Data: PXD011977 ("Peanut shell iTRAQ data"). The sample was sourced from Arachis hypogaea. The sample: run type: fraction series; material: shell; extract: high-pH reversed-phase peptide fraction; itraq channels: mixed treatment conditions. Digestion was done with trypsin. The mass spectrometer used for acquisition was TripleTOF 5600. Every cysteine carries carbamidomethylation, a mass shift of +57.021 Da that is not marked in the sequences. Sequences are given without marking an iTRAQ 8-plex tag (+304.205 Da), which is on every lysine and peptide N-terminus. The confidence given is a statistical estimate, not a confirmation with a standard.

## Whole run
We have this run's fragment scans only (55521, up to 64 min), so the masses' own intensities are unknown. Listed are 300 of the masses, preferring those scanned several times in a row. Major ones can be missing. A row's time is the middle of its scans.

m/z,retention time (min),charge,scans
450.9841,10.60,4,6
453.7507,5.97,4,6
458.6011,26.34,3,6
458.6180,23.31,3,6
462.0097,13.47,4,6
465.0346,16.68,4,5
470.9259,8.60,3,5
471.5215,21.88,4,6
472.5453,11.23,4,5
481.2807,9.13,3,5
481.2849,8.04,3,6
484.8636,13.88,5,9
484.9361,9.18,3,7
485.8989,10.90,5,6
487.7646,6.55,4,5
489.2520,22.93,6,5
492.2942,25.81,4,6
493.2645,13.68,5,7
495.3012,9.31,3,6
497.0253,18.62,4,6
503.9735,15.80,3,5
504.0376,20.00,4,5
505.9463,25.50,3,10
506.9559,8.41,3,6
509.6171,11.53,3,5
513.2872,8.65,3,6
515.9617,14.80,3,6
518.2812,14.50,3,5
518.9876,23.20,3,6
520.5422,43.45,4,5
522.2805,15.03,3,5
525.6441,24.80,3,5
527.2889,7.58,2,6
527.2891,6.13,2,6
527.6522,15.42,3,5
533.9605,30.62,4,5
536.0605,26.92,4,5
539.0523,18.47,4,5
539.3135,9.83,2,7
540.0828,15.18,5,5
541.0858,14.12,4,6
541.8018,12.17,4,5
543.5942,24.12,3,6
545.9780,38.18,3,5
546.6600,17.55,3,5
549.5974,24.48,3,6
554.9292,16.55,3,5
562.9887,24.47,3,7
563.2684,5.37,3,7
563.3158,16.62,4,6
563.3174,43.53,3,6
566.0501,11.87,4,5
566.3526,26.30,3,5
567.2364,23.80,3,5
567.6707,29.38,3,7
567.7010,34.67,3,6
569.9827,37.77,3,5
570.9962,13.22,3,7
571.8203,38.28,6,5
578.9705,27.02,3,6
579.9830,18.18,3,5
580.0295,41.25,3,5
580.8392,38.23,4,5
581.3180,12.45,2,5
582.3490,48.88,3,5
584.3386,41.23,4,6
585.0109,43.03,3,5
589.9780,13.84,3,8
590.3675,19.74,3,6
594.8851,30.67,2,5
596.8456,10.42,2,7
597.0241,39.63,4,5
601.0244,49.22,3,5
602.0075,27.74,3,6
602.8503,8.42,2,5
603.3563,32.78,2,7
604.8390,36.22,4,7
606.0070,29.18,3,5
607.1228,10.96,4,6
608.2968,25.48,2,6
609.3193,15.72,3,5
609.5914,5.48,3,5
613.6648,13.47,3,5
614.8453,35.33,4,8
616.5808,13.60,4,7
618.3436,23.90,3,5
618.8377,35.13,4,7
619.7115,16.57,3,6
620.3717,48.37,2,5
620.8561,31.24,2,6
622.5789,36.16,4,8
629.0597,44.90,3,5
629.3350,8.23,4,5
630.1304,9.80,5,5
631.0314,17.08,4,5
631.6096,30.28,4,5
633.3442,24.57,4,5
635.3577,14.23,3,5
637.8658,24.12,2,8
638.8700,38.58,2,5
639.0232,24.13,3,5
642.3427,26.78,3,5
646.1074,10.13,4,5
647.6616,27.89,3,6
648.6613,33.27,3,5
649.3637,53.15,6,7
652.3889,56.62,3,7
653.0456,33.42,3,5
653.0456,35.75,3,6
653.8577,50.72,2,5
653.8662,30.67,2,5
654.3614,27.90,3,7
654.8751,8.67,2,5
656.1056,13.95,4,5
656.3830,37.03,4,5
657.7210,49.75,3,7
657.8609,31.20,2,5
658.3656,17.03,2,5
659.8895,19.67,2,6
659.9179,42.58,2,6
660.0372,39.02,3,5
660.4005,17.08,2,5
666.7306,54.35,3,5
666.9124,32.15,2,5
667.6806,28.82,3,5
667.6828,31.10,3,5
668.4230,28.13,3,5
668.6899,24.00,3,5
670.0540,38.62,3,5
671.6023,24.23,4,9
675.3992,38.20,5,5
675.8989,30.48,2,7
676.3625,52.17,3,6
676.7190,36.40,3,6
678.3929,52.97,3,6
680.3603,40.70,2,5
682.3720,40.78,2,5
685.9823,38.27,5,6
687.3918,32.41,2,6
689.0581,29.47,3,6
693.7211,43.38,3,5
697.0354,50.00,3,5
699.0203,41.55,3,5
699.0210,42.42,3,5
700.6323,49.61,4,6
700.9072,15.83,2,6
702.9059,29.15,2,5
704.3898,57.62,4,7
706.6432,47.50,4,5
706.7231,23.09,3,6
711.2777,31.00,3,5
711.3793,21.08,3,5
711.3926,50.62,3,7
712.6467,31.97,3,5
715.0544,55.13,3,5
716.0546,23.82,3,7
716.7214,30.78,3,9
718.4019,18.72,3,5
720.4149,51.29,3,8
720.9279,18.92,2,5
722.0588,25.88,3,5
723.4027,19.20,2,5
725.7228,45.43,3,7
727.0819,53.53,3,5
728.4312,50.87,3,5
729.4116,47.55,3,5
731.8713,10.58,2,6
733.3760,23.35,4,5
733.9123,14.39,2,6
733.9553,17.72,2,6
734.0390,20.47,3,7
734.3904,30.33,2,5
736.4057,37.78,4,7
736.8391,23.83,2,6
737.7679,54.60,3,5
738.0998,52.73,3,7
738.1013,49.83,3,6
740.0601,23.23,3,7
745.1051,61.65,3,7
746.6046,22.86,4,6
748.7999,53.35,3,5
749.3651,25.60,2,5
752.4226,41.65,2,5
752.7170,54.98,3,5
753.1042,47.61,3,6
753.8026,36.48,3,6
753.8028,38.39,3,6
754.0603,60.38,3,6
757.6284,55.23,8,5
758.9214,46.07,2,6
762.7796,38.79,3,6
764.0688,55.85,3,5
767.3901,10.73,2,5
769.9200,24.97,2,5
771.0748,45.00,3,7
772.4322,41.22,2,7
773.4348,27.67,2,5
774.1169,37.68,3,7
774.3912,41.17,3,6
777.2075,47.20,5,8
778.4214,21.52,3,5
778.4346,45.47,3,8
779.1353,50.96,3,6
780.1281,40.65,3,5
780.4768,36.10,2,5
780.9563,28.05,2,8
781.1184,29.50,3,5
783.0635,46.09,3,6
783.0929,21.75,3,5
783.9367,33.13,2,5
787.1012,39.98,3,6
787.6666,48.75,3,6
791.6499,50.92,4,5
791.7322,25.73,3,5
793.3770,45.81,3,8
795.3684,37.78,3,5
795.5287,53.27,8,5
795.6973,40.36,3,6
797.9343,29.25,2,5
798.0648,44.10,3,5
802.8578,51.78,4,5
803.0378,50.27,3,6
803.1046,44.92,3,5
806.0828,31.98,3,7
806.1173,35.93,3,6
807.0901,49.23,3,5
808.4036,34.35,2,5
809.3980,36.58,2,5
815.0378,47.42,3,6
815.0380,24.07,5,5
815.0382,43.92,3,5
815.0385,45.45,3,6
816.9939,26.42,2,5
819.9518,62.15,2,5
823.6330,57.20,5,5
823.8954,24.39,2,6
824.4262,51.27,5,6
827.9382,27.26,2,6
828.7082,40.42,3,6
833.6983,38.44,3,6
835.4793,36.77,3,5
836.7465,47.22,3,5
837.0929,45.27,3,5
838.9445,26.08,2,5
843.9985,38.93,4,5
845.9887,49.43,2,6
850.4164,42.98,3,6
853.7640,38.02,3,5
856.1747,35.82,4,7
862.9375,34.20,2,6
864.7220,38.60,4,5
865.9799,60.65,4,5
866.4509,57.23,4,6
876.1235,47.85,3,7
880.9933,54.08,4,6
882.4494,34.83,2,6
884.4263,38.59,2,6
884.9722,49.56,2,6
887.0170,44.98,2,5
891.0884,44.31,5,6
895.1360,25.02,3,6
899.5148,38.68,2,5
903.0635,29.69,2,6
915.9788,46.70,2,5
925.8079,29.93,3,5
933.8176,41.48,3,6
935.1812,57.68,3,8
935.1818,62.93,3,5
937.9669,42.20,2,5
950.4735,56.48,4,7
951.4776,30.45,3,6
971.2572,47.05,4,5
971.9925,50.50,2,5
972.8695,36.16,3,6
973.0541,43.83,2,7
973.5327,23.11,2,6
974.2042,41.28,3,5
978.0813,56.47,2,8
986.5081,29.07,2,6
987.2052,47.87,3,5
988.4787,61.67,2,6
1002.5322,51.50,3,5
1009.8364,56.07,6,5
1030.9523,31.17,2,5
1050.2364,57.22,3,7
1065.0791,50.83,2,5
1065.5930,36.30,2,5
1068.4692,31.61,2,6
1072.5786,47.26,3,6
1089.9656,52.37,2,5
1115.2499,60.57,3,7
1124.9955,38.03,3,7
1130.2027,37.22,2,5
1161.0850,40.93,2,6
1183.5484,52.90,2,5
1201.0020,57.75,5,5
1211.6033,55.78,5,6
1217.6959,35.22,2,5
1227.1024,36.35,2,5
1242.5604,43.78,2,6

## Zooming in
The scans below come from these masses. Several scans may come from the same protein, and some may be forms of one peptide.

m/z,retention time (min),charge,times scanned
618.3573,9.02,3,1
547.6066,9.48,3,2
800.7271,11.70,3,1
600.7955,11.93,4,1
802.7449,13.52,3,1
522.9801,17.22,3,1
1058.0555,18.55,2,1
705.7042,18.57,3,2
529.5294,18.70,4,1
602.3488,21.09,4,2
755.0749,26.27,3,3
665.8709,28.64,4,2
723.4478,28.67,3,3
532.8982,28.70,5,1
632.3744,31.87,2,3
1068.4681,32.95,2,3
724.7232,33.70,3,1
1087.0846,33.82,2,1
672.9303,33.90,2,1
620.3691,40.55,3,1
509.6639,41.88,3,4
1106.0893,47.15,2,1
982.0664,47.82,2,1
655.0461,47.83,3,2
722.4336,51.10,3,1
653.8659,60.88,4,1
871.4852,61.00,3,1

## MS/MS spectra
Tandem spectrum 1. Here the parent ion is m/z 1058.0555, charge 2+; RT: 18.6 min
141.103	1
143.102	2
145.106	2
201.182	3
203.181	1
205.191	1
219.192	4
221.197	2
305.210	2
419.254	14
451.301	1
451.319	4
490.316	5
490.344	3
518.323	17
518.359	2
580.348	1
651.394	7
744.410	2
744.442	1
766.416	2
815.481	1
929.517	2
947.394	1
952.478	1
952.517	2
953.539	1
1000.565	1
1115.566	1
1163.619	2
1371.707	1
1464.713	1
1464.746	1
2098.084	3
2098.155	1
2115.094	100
Fragment assignments: 451.319: y1; 651.394: y3; 766.416: y4; 952.517: y5; 1115.566: y6; 1371.707: y9; 419.254: b1; 518.323: b2; 744.410: b4; 929.517: b6; 1163.619: b8; 1464.713: b10; 2115.094: precursor; 305.210: cleaved tag
Match: NVPEANAYWDAEK (high, 99%)
From: Acetyltransferase component of pyruvate dehydrogenase complex (Ahy_B09g098673, A0A444XRV9)

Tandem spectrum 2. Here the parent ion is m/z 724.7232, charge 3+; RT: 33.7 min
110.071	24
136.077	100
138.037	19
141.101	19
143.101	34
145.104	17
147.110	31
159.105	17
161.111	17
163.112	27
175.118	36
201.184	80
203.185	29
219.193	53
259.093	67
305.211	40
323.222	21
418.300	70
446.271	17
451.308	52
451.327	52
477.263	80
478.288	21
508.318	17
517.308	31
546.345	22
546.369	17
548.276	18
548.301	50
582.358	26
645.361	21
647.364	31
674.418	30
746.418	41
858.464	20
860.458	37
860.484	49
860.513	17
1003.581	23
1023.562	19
Fragment assignments: 175.118: y1; 446.271: y4; 517.308: y5; 645.361: y6; 746.418: y7; 418.300: b1; 546.345: b2; 674.418: b3; 136.077: immonium Y; 305.211: cleaved tag
Match: IQQANYFGSLTQASAIR (fairly high, 90%)
From: inositol-3-phosphate synthase (Ahy_A03g011898, A0A444ZX63)

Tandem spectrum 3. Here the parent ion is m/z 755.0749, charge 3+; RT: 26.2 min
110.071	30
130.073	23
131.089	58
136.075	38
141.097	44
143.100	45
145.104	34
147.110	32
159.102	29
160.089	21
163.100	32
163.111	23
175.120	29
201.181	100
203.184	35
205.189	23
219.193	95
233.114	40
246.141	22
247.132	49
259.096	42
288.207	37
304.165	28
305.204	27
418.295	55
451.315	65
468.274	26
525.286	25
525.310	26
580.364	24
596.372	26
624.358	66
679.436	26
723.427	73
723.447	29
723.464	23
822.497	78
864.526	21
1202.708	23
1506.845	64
Fragment assignments: 451.315: y1; 580.364: y2; 679.436: y3; 864.526: y5; 468.274: b1; 624.358: b3; 723.427: b4; 822.497: b5; 525.286: y7-NH3++; 596.372: a3; 136.075: immonium Y
Match: YGVVVMEDTTGQVEK (high, 99%)
From: mannose-1-phosphate guanylyltransferase (Ahy_A03g011404, A0A445DQQ8)

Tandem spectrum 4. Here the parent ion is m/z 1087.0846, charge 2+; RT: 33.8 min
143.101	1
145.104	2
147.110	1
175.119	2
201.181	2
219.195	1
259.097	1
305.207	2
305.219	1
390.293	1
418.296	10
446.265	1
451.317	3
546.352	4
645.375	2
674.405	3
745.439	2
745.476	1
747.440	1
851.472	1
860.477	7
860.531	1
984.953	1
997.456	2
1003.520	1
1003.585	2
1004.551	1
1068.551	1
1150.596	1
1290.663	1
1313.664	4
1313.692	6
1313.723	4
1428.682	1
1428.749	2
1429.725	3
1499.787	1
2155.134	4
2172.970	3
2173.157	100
Against scan 2, the neutral mass is about 1.01 Da heavier. Shared peaks include scan 2's b1, b2, b3, y1, y4 and y6.
Fragment assignments: 175.119: y1; 446.265: y4; 645.375: y6; 1313.692: y12; 418.296: b1; 546.352: b2; 674.405: b3; 745.439: b4; 860.477: b5; 2173.157: precursor
Match: IQQAN[Deamidated]YFGSLTQASAIR (fairly high, 95%)
From: inositol-3-phosphate synthase (Ahy_A03g011898, A0A444ZX63)

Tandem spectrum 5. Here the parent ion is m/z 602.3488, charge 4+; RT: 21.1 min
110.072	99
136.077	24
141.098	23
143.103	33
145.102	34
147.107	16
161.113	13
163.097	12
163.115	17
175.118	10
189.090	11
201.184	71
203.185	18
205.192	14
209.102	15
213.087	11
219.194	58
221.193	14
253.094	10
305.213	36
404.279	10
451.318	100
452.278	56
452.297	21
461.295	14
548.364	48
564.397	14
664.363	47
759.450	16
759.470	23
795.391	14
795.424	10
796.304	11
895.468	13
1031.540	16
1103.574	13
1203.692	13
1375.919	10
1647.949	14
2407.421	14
Fragment assignments: 451.318: y1; 1203.692: precursor++; 110.072: immonium H; 305.213: cleaved tag
Match: RRHFSSLSPTAAPATAK (low, 50%)
From: E3 ubiquitin protein ligase (Ahy_A06g030056, A0A445CV24), if the peptide is right

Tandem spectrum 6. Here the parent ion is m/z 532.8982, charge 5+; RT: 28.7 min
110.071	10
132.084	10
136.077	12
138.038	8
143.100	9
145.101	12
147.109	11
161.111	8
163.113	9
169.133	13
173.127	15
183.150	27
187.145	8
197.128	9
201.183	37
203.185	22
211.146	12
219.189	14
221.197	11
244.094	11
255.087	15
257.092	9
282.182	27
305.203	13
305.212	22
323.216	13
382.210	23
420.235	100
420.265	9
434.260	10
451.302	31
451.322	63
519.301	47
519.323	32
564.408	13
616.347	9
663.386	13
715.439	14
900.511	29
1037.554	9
Fragment assignments: 451.322: y1; 564.408: y2; 1037.554: y6; 420.235: b1; 519.301: b2; 715.439: b4; 900.511: b6; 282.182: internal PIA; 382.210: internal PVGQ
Match: DVPVGQPIAITVEDQDDIK (fairly high, 90%)
From: Acetyltransferase component of pyruvate dehydrogenase complex (Ahy_B09g098673, A0A444XRV9)

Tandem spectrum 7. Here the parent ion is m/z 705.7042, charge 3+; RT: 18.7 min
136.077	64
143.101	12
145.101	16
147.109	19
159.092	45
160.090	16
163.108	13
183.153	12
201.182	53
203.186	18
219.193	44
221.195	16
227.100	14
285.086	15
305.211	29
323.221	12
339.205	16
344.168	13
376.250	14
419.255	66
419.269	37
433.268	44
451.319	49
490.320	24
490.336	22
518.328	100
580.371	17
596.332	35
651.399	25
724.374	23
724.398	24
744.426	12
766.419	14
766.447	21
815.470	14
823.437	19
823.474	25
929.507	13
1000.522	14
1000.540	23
The same neutral mass as scan 1, at another charge and at about the same time. Recurring here: scan 1's b1, b2, b4, b6, y1, y3 and y4.
Fragment assignments: 451.319: y1; 580.371: y2; 651.399: y3; 766.419: y4; 419.255: b1; 518.328: b2; 744.426: b4; 815.470: b5; 929.507: b6; 1000.540: b7; 490.336: a2; 136.077: immonium Y; 159.092: immonium W
Match: NVPEANAYWDAEK (high, 99%)
From: Acetyltransferase component of pyruvate dehydrogenase complex (Ahy_B09g098673, A0A444XRV9)

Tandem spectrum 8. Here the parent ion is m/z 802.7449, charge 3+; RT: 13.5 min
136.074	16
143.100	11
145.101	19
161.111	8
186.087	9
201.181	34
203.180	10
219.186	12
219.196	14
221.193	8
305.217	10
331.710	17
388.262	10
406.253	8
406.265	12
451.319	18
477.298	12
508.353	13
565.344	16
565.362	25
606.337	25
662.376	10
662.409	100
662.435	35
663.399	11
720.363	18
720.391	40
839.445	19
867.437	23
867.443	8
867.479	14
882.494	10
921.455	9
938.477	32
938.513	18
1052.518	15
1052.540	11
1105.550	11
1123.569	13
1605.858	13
Fragment assignments: 451.319: y1; 565.362: y3; 662.409: y4; 331.710: y4++; 882.494: y6; 406.265: b1; 477.298: b2; 606.337: b3; 720.391: b4; 867.443: b5; 938.477: b6; 1052.540: b7; 1123.569: b8; 921.455: b6-NH3; 1105.550: b8-H2O; 186.087: internal AN; 136.074: immonium Y
Match: TAENFANATGDQGYPGGK (high, 99%)
From: Chlorophyll a-b binding protein, chloroplastic (Ahy_B10g101278, A0A444WZ23)

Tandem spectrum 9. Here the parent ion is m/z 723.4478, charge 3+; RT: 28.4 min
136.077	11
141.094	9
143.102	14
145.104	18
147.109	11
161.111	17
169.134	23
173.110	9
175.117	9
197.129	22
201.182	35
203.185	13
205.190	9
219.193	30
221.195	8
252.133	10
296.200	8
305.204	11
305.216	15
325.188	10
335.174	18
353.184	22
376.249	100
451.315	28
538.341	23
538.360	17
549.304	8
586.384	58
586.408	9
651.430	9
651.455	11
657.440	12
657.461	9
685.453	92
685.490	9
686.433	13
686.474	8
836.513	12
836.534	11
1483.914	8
Fragment assignments: 451.315: y1; 651.430: y3; 836.513: y5; 376.249: b1; 586.384: b3; 685.453: b4; 657.461: a4; 169.134: internal VP-CO; 197.129: internal VP; 252.133: internal PPG; 549.304: internal PPGTPV
Match: APLVPPGTPVVNALSK (fairly high, 90%)
From: inositol-3-phosphate synthase (Ahy_A03g011898, A0A444ZX63)

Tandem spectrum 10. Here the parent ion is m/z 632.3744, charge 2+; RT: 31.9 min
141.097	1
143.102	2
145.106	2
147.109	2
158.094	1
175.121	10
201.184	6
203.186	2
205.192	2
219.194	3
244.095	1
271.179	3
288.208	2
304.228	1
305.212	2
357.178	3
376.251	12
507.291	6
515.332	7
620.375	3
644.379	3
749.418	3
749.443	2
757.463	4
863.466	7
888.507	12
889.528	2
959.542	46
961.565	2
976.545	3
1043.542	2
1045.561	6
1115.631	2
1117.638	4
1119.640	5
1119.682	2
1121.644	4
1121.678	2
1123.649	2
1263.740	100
Fragment assignments: 175.121: y1; 288.208: y2; 515.332: y4; 644.379: y5; 757.463: y6; 888.507: y7; 376.251: b1; 507.291: b2; 620.375: b3; 749.418: b4; 863.466: b5; 976.545: b6; 158.094: y1-NH3; 271.179: y2-NH3; 959.542: b6-NH3; 1263.740: precursor; 357.178: internal LEN; 305.212: cleaved tag
Match: AMLENILR (high, 99%)
From: inositol-3-phosphate synthase (Ahy_A03g011898, A0A444ZX63)

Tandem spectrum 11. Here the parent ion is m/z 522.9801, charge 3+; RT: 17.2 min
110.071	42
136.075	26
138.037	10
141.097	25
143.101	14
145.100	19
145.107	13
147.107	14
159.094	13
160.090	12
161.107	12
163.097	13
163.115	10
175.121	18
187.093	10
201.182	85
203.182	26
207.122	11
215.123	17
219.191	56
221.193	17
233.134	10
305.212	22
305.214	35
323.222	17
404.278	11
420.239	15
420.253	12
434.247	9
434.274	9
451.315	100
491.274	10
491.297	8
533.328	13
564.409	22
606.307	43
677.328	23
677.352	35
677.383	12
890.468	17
Fragment assignments: 451.315: y1; 564.409: y2; 434.247: b1; 491.274: b2; 606.307: b3; 677.352: b4; 890.468: b6; 305.214: cleaved tag
Match: EGDAVNLLK (high, 99%)
From: ACB domain-containing protein (Ahy_A06g030173, A0A445CVF4)

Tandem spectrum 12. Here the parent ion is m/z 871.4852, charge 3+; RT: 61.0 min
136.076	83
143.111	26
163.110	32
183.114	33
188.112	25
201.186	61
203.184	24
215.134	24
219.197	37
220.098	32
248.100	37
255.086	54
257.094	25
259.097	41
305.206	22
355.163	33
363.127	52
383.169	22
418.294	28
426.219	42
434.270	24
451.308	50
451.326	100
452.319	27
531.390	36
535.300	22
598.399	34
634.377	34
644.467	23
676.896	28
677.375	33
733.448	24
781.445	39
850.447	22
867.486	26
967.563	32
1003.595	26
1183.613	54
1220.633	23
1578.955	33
Fragment assignments: 451.326: y1; 598.399: y2; 1003.595: y5; 535.300: b2; 634.377: b3; 781.445: b4; 967.563: b6; 1183.613: b8; 850.447: b5-H2O; 136.076: immonium Y
Match: ETVFSVSEIEALYELFK (fairly high, 90%)
From: Calcineurin B-like protein (Ahy_A01g000640, A0A445EKS3)

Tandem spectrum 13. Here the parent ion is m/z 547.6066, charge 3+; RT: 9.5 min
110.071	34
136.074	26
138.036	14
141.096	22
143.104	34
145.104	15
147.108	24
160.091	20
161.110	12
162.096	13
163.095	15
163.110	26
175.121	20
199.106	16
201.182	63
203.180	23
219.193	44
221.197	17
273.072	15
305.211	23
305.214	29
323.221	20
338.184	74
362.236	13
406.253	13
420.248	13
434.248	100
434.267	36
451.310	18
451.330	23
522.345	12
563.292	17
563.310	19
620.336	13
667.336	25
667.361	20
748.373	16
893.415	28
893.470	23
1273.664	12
Fragment assignments: 175.121: y1; 338.184: y2; 667.336: y5; 893.415: y7; 434.248: b1; 563.292: b2; 748.373: b4; 406.253: a1; 136.074: immonium Y; 305.211: cleaved tag
Match: EEGQPETLDYR (high, 99%)
From: inorganic diphosphatase (Ahy_A10g050902, A0A445BAT5)

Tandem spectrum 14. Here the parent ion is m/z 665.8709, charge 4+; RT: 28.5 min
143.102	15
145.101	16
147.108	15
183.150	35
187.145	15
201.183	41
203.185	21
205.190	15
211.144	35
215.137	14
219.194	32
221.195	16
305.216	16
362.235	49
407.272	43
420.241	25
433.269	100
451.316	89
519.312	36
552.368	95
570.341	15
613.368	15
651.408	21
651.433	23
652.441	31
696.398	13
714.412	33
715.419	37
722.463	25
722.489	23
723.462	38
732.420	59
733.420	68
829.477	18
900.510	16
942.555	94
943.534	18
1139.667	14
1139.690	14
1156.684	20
Same neutral mass as scan 6, in a different charge state and at about the same time. Shared peaks include scan 6's b1, b2, b6 and y1.
Fragment assignments: 451.316: y1; 420.241: b1; 519.312: b2; 715.419: b4; 900.510: b6; 305.216: cleaved tag
Match: DVPVGQPIAITVEDQDDIK (fairly high, 90%)
From: Acetyltransferase component of pyruvate dehydrogenase complex (Ahy_B09g098673, A0A444XRV9)
Likely also present: GAPTTPLITIAVTK (3+), giving 433.269: b2; 552.368: y2; 651.433: y3; 732.420: b5; 829.477: b6; 942.555: b7; 1156.684: b9

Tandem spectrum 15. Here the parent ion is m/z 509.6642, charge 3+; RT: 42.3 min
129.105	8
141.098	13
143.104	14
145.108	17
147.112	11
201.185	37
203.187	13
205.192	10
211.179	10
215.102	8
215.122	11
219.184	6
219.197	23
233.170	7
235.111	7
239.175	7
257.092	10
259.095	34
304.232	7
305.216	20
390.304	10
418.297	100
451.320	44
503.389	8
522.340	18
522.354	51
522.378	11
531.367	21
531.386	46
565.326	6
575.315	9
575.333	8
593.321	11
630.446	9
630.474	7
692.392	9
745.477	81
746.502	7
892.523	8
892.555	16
Fragment assignments: 451.320: y1; 522.354: y2; 418.297: b1; 531.386: b2; 630.446: b3; 745.477: b4; 892.555: b5; 390.304: a1; 503.389: a2; 215.102: internal VD; 305.216: cleaved tag
Match: LIVDFIAK (high, 99%)
From: GDSL esterase/lipase (Ahy_A06g028942, A0A445CS62)

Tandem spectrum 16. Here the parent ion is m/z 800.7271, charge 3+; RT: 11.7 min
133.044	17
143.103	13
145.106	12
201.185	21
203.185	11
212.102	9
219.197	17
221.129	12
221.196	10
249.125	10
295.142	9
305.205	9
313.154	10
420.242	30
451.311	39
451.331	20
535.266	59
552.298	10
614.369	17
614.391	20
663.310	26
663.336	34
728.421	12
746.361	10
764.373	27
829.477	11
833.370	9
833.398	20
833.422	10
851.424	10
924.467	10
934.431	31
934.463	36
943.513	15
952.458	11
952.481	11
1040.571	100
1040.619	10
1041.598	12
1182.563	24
Fragment assignments: 451.311: y1; 614.391: y2; 728.421: y3; 829.477: y4; 943.513: y6; 1040.571: y7; 420.242: b1; 535.266: b2; 663.336: b3; 764.373: b4; 952.458: b6; 746.361: b4-H2O; 833.398: b5-H2O; 934.431: b6-H2O; 1182.563: b8-H2O; 212.102: internal PGG; 221.129: internal TF-CO; 249.125: internal TF; 313.154: internal PGGT; 133.044: immonium C(cam)
Match: DDQTSTFTCPGGTNYK (high, 99%)
From: Thaumatin-like protein (Ahy_A02g009890, A0A445EIQ1)

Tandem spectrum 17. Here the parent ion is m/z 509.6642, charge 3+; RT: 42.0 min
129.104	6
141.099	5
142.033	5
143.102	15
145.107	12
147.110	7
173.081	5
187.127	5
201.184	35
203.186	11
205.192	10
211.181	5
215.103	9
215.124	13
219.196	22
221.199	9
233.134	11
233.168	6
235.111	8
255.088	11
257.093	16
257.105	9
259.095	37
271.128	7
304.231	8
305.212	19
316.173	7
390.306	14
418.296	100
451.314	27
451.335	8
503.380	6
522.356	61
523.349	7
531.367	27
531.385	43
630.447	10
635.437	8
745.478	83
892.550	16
The same precursor as scan 15 and at about the same time. Recurring here: scan 15's b1, b2, b3, b4, b5, y1 and y2.
Fragment assignments: 451.314: y1; 522.356: y2; 635.437: y3; 418.296: b1; 531.385: b2; 630.447: b3; 745.478: b4; 892.550: b5; 390.306: a1; 503.380: a2; 215.103: internal VD; 305.212: cleaved tag
Match: LIVDFIAK (high, 99%)
From: GDSL esterase/lipase (Ahy_A06g028942, A0A445CS62)

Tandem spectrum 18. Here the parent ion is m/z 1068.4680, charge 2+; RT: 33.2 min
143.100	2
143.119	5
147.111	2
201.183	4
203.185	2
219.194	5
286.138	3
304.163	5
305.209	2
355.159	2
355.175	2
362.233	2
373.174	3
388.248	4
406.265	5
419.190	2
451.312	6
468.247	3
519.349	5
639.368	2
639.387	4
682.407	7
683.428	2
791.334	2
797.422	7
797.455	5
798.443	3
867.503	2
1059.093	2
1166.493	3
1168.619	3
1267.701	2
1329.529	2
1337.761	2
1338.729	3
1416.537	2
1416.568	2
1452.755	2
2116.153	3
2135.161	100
Fragment assignments: none
Match: no reliable match

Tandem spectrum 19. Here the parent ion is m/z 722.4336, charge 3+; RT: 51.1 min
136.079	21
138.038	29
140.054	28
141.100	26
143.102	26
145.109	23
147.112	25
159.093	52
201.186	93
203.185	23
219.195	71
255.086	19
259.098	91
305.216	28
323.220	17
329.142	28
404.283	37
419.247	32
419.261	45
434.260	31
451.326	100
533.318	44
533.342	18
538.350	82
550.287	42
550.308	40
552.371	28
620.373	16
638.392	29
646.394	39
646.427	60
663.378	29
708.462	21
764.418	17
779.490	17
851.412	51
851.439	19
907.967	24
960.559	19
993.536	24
Fragment assignments: 451.326: y1; 552.371: y2; 434.260: b1; 533.318: b2; 646.427: b3; 960.559: b5; 159.093: immonium W; 305.216: cleaved tag
Match: EVLWQIALLENTK (fairly high, 90%)
From: HECT-type E3 ubiquitin transferase (Ahy_B07g086471, A0A444Y9S2)

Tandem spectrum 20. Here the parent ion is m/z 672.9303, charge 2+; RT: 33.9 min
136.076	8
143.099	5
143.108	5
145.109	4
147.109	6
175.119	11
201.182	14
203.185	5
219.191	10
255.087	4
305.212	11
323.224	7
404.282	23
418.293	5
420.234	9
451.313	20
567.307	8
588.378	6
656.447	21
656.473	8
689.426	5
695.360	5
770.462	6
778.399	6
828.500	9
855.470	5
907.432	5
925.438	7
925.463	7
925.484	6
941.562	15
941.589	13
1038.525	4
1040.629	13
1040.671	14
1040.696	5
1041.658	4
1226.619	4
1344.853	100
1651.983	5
Fragment assignments: 175.119: y1; 656.447: y6; 828.500: y8; 941.589: y9; 404.282: b1; 689.426: b4; 1344.853: precursor; 305.212: cleaved tag
Match: VLGDGLLVVR (fairly high, 90%)
From: peptidylprolyl isomerase (Ahy_B08g089978, A0A444XZ95)

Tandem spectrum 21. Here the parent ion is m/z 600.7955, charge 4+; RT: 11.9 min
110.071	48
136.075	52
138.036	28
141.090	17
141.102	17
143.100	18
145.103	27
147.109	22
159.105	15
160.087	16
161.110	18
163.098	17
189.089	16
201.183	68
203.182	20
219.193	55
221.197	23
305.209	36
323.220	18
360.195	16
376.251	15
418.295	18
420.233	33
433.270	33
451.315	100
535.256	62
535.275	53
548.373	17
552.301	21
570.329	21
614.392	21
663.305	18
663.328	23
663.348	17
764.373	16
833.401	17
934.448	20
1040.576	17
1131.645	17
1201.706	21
The same neutral mass as scan 16, at another charge and at about the same time. Shared peaks include scan 16's b1, b2, b3, b4, y1, y2 and y7.
Fragment assignments: 451.315: y1; 614.392: y2; 1040.576: y7; 420.233: b1; 535.275: b2; 663.328: b3; 764.373: b4; 833.401: b5-H2O; 934.448: b6-H2O; 136.075: immonium Y
Match: DDQTSTFTCPGGTNYK (fairly high, 90%)
From: Thaumatin-like protein (Ahy_A02g009890, A0A445EIQ1)

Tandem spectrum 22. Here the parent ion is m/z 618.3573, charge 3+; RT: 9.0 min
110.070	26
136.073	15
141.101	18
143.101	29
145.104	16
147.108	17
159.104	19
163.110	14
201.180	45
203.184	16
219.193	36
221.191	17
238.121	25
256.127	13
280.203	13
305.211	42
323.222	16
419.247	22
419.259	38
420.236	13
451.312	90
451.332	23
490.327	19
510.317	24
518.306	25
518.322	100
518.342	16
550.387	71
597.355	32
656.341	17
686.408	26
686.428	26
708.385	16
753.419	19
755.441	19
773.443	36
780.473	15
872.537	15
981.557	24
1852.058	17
Fragment assignments: 451.312: y1; 550.387: y2; 780.473: y4; 419.247: y5++; 981.557: y7; 419.259: b1; 518.322: b2; 686.408: b4; 773.443: b5; 597.355: b3-H2O; 755.441: b5-H2O; 490.327: a2; 256.127: internal PAS; 305.211: cleaved tag
Match: NVPASVGSGTEVK (high, 99%)
From: Acetyltransferase component of pyruvate dehydrogenase complex (Ahy_B09g098673, A0A444XRV9)

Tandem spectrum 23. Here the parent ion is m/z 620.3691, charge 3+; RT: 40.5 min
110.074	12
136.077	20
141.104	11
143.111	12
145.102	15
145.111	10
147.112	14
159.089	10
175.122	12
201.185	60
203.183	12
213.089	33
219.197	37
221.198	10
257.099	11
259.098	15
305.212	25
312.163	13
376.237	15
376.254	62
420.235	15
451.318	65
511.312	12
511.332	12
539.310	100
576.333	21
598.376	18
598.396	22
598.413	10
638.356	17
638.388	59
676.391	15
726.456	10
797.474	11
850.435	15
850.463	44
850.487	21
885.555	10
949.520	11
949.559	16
Fragment assignments: 451.318: y1; 598.396: y2; 726.456: y3; 797.474: y4; 376.254: b1; 539.310: b2; 638.388: b3; 850.463: b5; 949.520: b6; 511.312: a2; 213.089: internal PD; 136.077: immonium Y; 305.212: cleaved tag
Match: AYVPDVLAQFK (high, 99%)
From: GDSL esterase/lipase (Ahy_A06g028942, A0A445CS62)

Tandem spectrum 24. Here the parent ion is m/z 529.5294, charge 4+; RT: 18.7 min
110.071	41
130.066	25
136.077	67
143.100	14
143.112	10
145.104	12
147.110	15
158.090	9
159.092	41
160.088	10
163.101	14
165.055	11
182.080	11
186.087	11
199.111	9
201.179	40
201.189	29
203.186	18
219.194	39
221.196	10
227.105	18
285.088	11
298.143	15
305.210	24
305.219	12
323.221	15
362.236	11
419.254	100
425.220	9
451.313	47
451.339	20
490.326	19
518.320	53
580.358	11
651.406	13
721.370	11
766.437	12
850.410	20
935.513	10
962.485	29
The same neutral mass as scan 7, at another charge and at about the same time. Shared peaks include that scan's b1, b2, y1, y2, y3 and y4.
Fragment assignments: 451.313: y1; 580.358: y2; 651.406: y3; 766.437: y4; 419.254: b1; 518.320: b2; 490.326: a2; 186.087: internal AN; 136.077: immonium Y; 159.092: immonium W; 305.210: cleaved tag
Match: NVPEANAYWDAEK (high, 99%)
From: Acetyltransferase component of pyruvate dehydrogenase complex (Ahy_B09g098673, A0A444XRV9)

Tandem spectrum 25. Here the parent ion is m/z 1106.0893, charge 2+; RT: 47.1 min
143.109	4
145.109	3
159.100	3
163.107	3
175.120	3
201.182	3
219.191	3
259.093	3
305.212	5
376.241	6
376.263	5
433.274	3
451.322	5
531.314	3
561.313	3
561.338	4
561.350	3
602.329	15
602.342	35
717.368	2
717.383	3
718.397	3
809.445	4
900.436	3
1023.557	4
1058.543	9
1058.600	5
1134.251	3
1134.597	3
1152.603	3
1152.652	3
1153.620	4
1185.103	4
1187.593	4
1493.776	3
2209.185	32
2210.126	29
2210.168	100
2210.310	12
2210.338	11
Fragment assignments: 175.120: y1; 531.314: y4; 602.342: y5; 717.368: y6; 1058.543: y9; 1187.593: y10; 433.274: b2; 561.338: b3; 809.445: b5; 1152.603: b8; 1493.776: b11; 1134.597: b8-H2O; 2210.168: precursor; 305.212: cleaved tag
Match: AGQTFTIEPMIN[Deamidated]AGIWR picked at isotope +1 (fairly high, 90%)
From: Methionine aminopeptidase (Ahy_A02g005431, A0A445E755)

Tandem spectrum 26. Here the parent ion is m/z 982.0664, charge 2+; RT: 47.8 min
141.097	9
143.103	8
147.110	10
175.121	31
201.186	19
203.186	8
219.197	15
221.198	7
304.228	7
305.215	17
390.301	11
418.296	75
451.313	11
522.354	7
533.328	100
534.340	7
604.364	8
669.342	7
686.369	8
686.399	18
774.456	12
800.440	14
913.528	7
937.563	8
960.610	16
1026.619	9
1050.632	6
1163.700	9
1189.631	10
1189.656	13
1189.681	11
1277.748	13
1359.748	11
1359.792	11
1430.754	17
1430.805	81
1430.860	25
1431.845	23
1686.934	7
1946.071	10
Fragment assignments: 175.121: y1; 686.399: y6; 800.440: y7; 913.528: y8; 1026.619: y9; 1189.656: y10; 1359.748: y12; 1430.805: y13; 418.296: b1; 533.328: b2; 604.364: b3; 774.456: b5; 1050.632: b7; 1163.700: b8; 1277.748: b9; 390.301: a1; 305.215: cleaved tag
Match: IN[Deamidated]AGIYLLNPSVLN[Deamidated]R (high, 99%)
From: mannose-1-phosphate guanylyltransferase (Ahy_A03g011404, A0A445DQQ8)

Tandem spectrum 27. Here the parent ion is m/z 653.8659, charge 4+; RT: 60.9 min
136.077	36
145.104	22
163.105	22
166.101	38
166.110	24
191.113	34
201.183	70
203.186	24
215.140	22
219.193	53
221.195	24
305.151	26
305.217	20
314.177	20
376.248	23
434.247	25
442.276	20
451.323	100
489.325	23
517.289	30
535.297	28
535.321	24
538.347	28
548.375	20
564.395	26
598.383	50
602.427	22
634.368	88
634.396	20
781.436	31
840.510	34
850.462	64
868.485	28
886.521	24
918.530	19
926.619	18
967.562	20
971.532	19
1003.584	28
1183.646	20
The same neutral mass as scan 12, at another charge and at about the same time. Shared peaks include that scan's b2, b3, b4, y1 and y5.
Fragment assignments: 451.323: y1; 598.383: y2; 840.510: y4; 1003.584: y5; 434.247: b1; 535.297: b2; 634.368: b3; 781.436: b4; 868.485: b5; 517.289: b2-H2O; 850.462: b5-H2O; 136.077: immonium Y
Match: ETVFSVSEIEALYELFK (high, 99%)
From: Calcineurin B-like protein (Ahy_A01g000640, A0A445EKS3)

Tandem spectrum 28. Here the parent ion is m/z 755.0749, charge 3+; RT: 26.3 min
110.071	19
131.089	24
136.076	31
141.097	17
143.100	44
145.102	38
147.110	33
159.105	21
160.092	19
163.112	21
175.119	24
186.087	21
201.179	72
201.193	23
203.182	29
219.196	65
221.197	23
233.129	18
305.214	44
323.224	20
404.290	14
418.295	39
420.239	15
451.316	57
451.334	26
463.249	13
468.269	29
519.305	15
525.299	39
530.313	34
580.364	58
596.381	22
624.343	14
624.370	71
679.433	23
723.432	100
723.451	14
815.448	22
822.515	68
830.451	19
The same precursor as scan 3 and at about the same time. Shared peaks include that scan's b1, b3, b4, b5, y1, y2 and y3.
Fragment assignments: 451.316: y1; 580.364: y2; 679.433: y3; 468.269: b1; 525.299: b2; 624.370: b3; 723.432: b4; 822.515: b5; 596.381: a3; 136.076: immonium Y; 305.214: cleaved tag
Match: YGVVVMEDTTGQVEK (high, 99%)
From: mannose-1-phosphate guanylyltransferase (Ahy_A03g011404, A0A445DQQ8)

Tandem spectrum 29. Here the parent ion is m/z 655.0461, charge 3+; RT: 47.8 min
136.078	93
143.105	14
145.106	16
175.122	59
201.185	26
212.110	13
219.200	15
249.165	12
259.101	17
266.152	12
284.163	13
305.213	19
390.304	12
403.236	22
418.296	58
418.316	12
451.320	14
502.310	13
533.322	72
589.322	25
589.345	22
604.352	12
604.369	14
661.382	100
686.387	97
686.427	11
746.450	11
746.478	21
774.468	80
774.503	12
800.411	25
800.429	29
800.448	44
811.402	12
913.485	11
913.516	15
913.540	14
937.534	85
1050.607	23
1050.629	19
Same neutral mass as scan 26, at another charge and at about the same time. Recurring here: that scan's b1, b2, b3, b5, y1, y6, y7 and y8.
Fragment assignments: 175.122: y1; 403.236: y3; 589.322: y5; 686.387: y6; 800.429: y7; 913.516: y8; 418.296: b1; 533.322: b2; 604.369: b3; 661.382: b4; 774.468: b5; 937.534: b6; 1050.607: b7; 390.304: a1; 746.478: a5; 266.152: internal PSV-H2O; 284.163: internal PSV; 136.078: immonium Y; 305.213: cleaved tag
Match: IN[Deamidated]AGIYLLNPSVLN[Deamidated]R (high, 99%)
From: mannose-1-phosphate guanylyltransferase (Ahy_A03g011404, A0A445DQQ8)

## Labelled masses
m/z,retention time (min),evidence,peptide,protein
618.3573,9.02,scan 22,NVPASVGSGTEVK,Acetyltransferase component of pyruvate dehydrogenase complex (A0A444XRV9)
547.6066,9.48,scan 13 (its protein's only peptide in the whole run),EEGQPETLDYR,inorganic diphosphatase (A0A445BAT5) (rests on one peptide)
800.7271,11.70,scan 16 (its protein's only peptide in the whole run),DDQTSTFTCPGGTNYK,Thaumatin-like protein (A0A445EIQ1) (rests on one peptide)
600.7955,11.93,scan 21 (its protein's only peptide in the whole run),DDQTSTFTCPGGTNYK,Thaumatin-like protein (A0A445EIQ1) (rests on one peptide)
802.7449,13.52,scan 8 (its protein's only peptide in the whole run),TAENFANATGDQGYPGGK,"Chlorophyll a-b binding protein, chloroplastic (A0A444WZ23) (rests on one peptide)"
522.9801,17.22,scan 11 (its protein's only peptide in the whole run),EGDAVNLLK,ACB domain-containing protein (A0A445CVF4) (rests on one peptide)
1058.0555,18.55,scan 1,NVPEANAYWDAEK,Acetyltransferase component of pyruvate dehydrogenase complex (A0A444XRV9)
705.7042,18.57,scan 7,NVPEANAYWDAEK,Acetyltransferase component of pyruvate dehydrogenase complex (A0A444XRV9)
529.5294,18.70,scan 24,NVPEANAYWDAEK,Acetyltransferase component of pyruvate dehydrogenase complex (A0A444XRV9)
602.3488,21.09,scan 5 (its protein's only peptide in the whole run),RRHFSSLSPTAAPATAK (only a guess),"E3 ubiquitin protein ligase (A0A445CV24), if the peptide is right (rests on one peptide)"
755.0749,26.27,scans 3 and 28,YGVVVMEDTTGQVEK,mannose-1-phosphate guanylyltransferase (A0A445DQQ8)
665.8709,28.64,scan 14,DVPVGQPIAITVEDQDDIK,Acetyltransferase component of pyruvate dehydrogenase complex (A0A444XRV9)
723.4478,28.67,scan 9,APLVPPGTPVVNALSK,inositol-3-phosphate synthase (A0A444ZX63)
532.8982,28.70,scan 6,DVPVGQPIAITVEDQDDIK,Acetyltransferase component of pyruvate dehydrogenase complex (A0A444XRV9)
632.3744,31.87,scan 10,AMLENILR,inositol-3-phosphate synthase (A0A444ZX63)
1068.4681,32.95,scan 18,no label,-
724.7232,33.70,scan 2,IQQANYFGSLTQASAIR,inositol-3-phosphate synthase (A0A444ZX63)
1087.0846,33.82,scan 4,IQQAN[Deamidated]YFGSLTQASAIR,inositol-3-phosphate synthase (A0A444ZX63)
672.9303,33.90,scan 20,VLGDGLLVVR,peptidylprolyl isomerase (A0A444XZ95)
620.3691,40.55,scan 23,AYVPDVLAQFK,GDSL esterase/lipase (A0A445CS62)
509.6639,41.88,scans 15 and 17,LIVDFIAK,GDSL esterase/lipase (A0A445CS62)
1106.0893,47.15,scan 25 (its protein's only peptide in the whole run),AGQTFTIEPMIN[Deamidated]AGIWR picked at isotope +1,Methionine aminopeptidase (A0A445E755) (rests on one peptide)
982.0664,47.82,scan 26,IN[Deamidated]AGIYLLNPSVLN[Deamidated]R,mannose-1-phosphate guanylyltransferase (A0A445DQQ8)
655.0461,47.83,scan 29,IN[Deamidated]AGIYLLNPSVLN[Deamidated]R,mannose-1-phosphate guanylyltransferase (A0A445DQQ8)
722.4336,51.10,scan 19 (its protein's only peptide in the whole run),EVLWQIALLENTK,HECT-type E3 ubiquitin transferase (A0A444Y9S2) (rests on one peptide)
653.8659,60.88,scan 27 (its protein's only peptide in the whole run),ETVFSVSEIEALYELFK,Calcineurin B-like protein (A0A445EKS3) (rests on one peptide)
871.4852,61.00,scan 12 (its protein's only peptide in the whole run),ETVFSVSEIEALYELFK,Calcineurin B-like protein (A0A445EKS3) (rests on one peptide)

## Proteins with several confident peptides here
- Scans 1, 6, 7, 14, 22 and 24: 3 peptides of Acetyltransferase component of pyruvate dehydrogenase complex (Ahy_B09g098673, A0A444XRV9). These scans cover residues 145-176 and 473-485 of its 635 residues.
- Scans 2, 4, 9 and 10: 3 peptides of inositol-3-phosphate synthase (Ahy_A03g011898, A0A444ZX63). These scans cover residues 96-112, 469-484 and 487-494 of its 510 residues.
- Scans 3, 26, 28 and 29: 2 peptides of mannose-1-phosphate guanylyltransferase (Ahy_A03g011404, A0A445DQQ8). These scans cover residues 145-159 and 172-186 of its 361 residues.
- Scans 15, 17 and 23: 2 peptides of GDSL esterase/lipase (Ahy_A06g028942, A0A445CS62). These scans cover residues 92-99 and 211-221 of its 402 residues.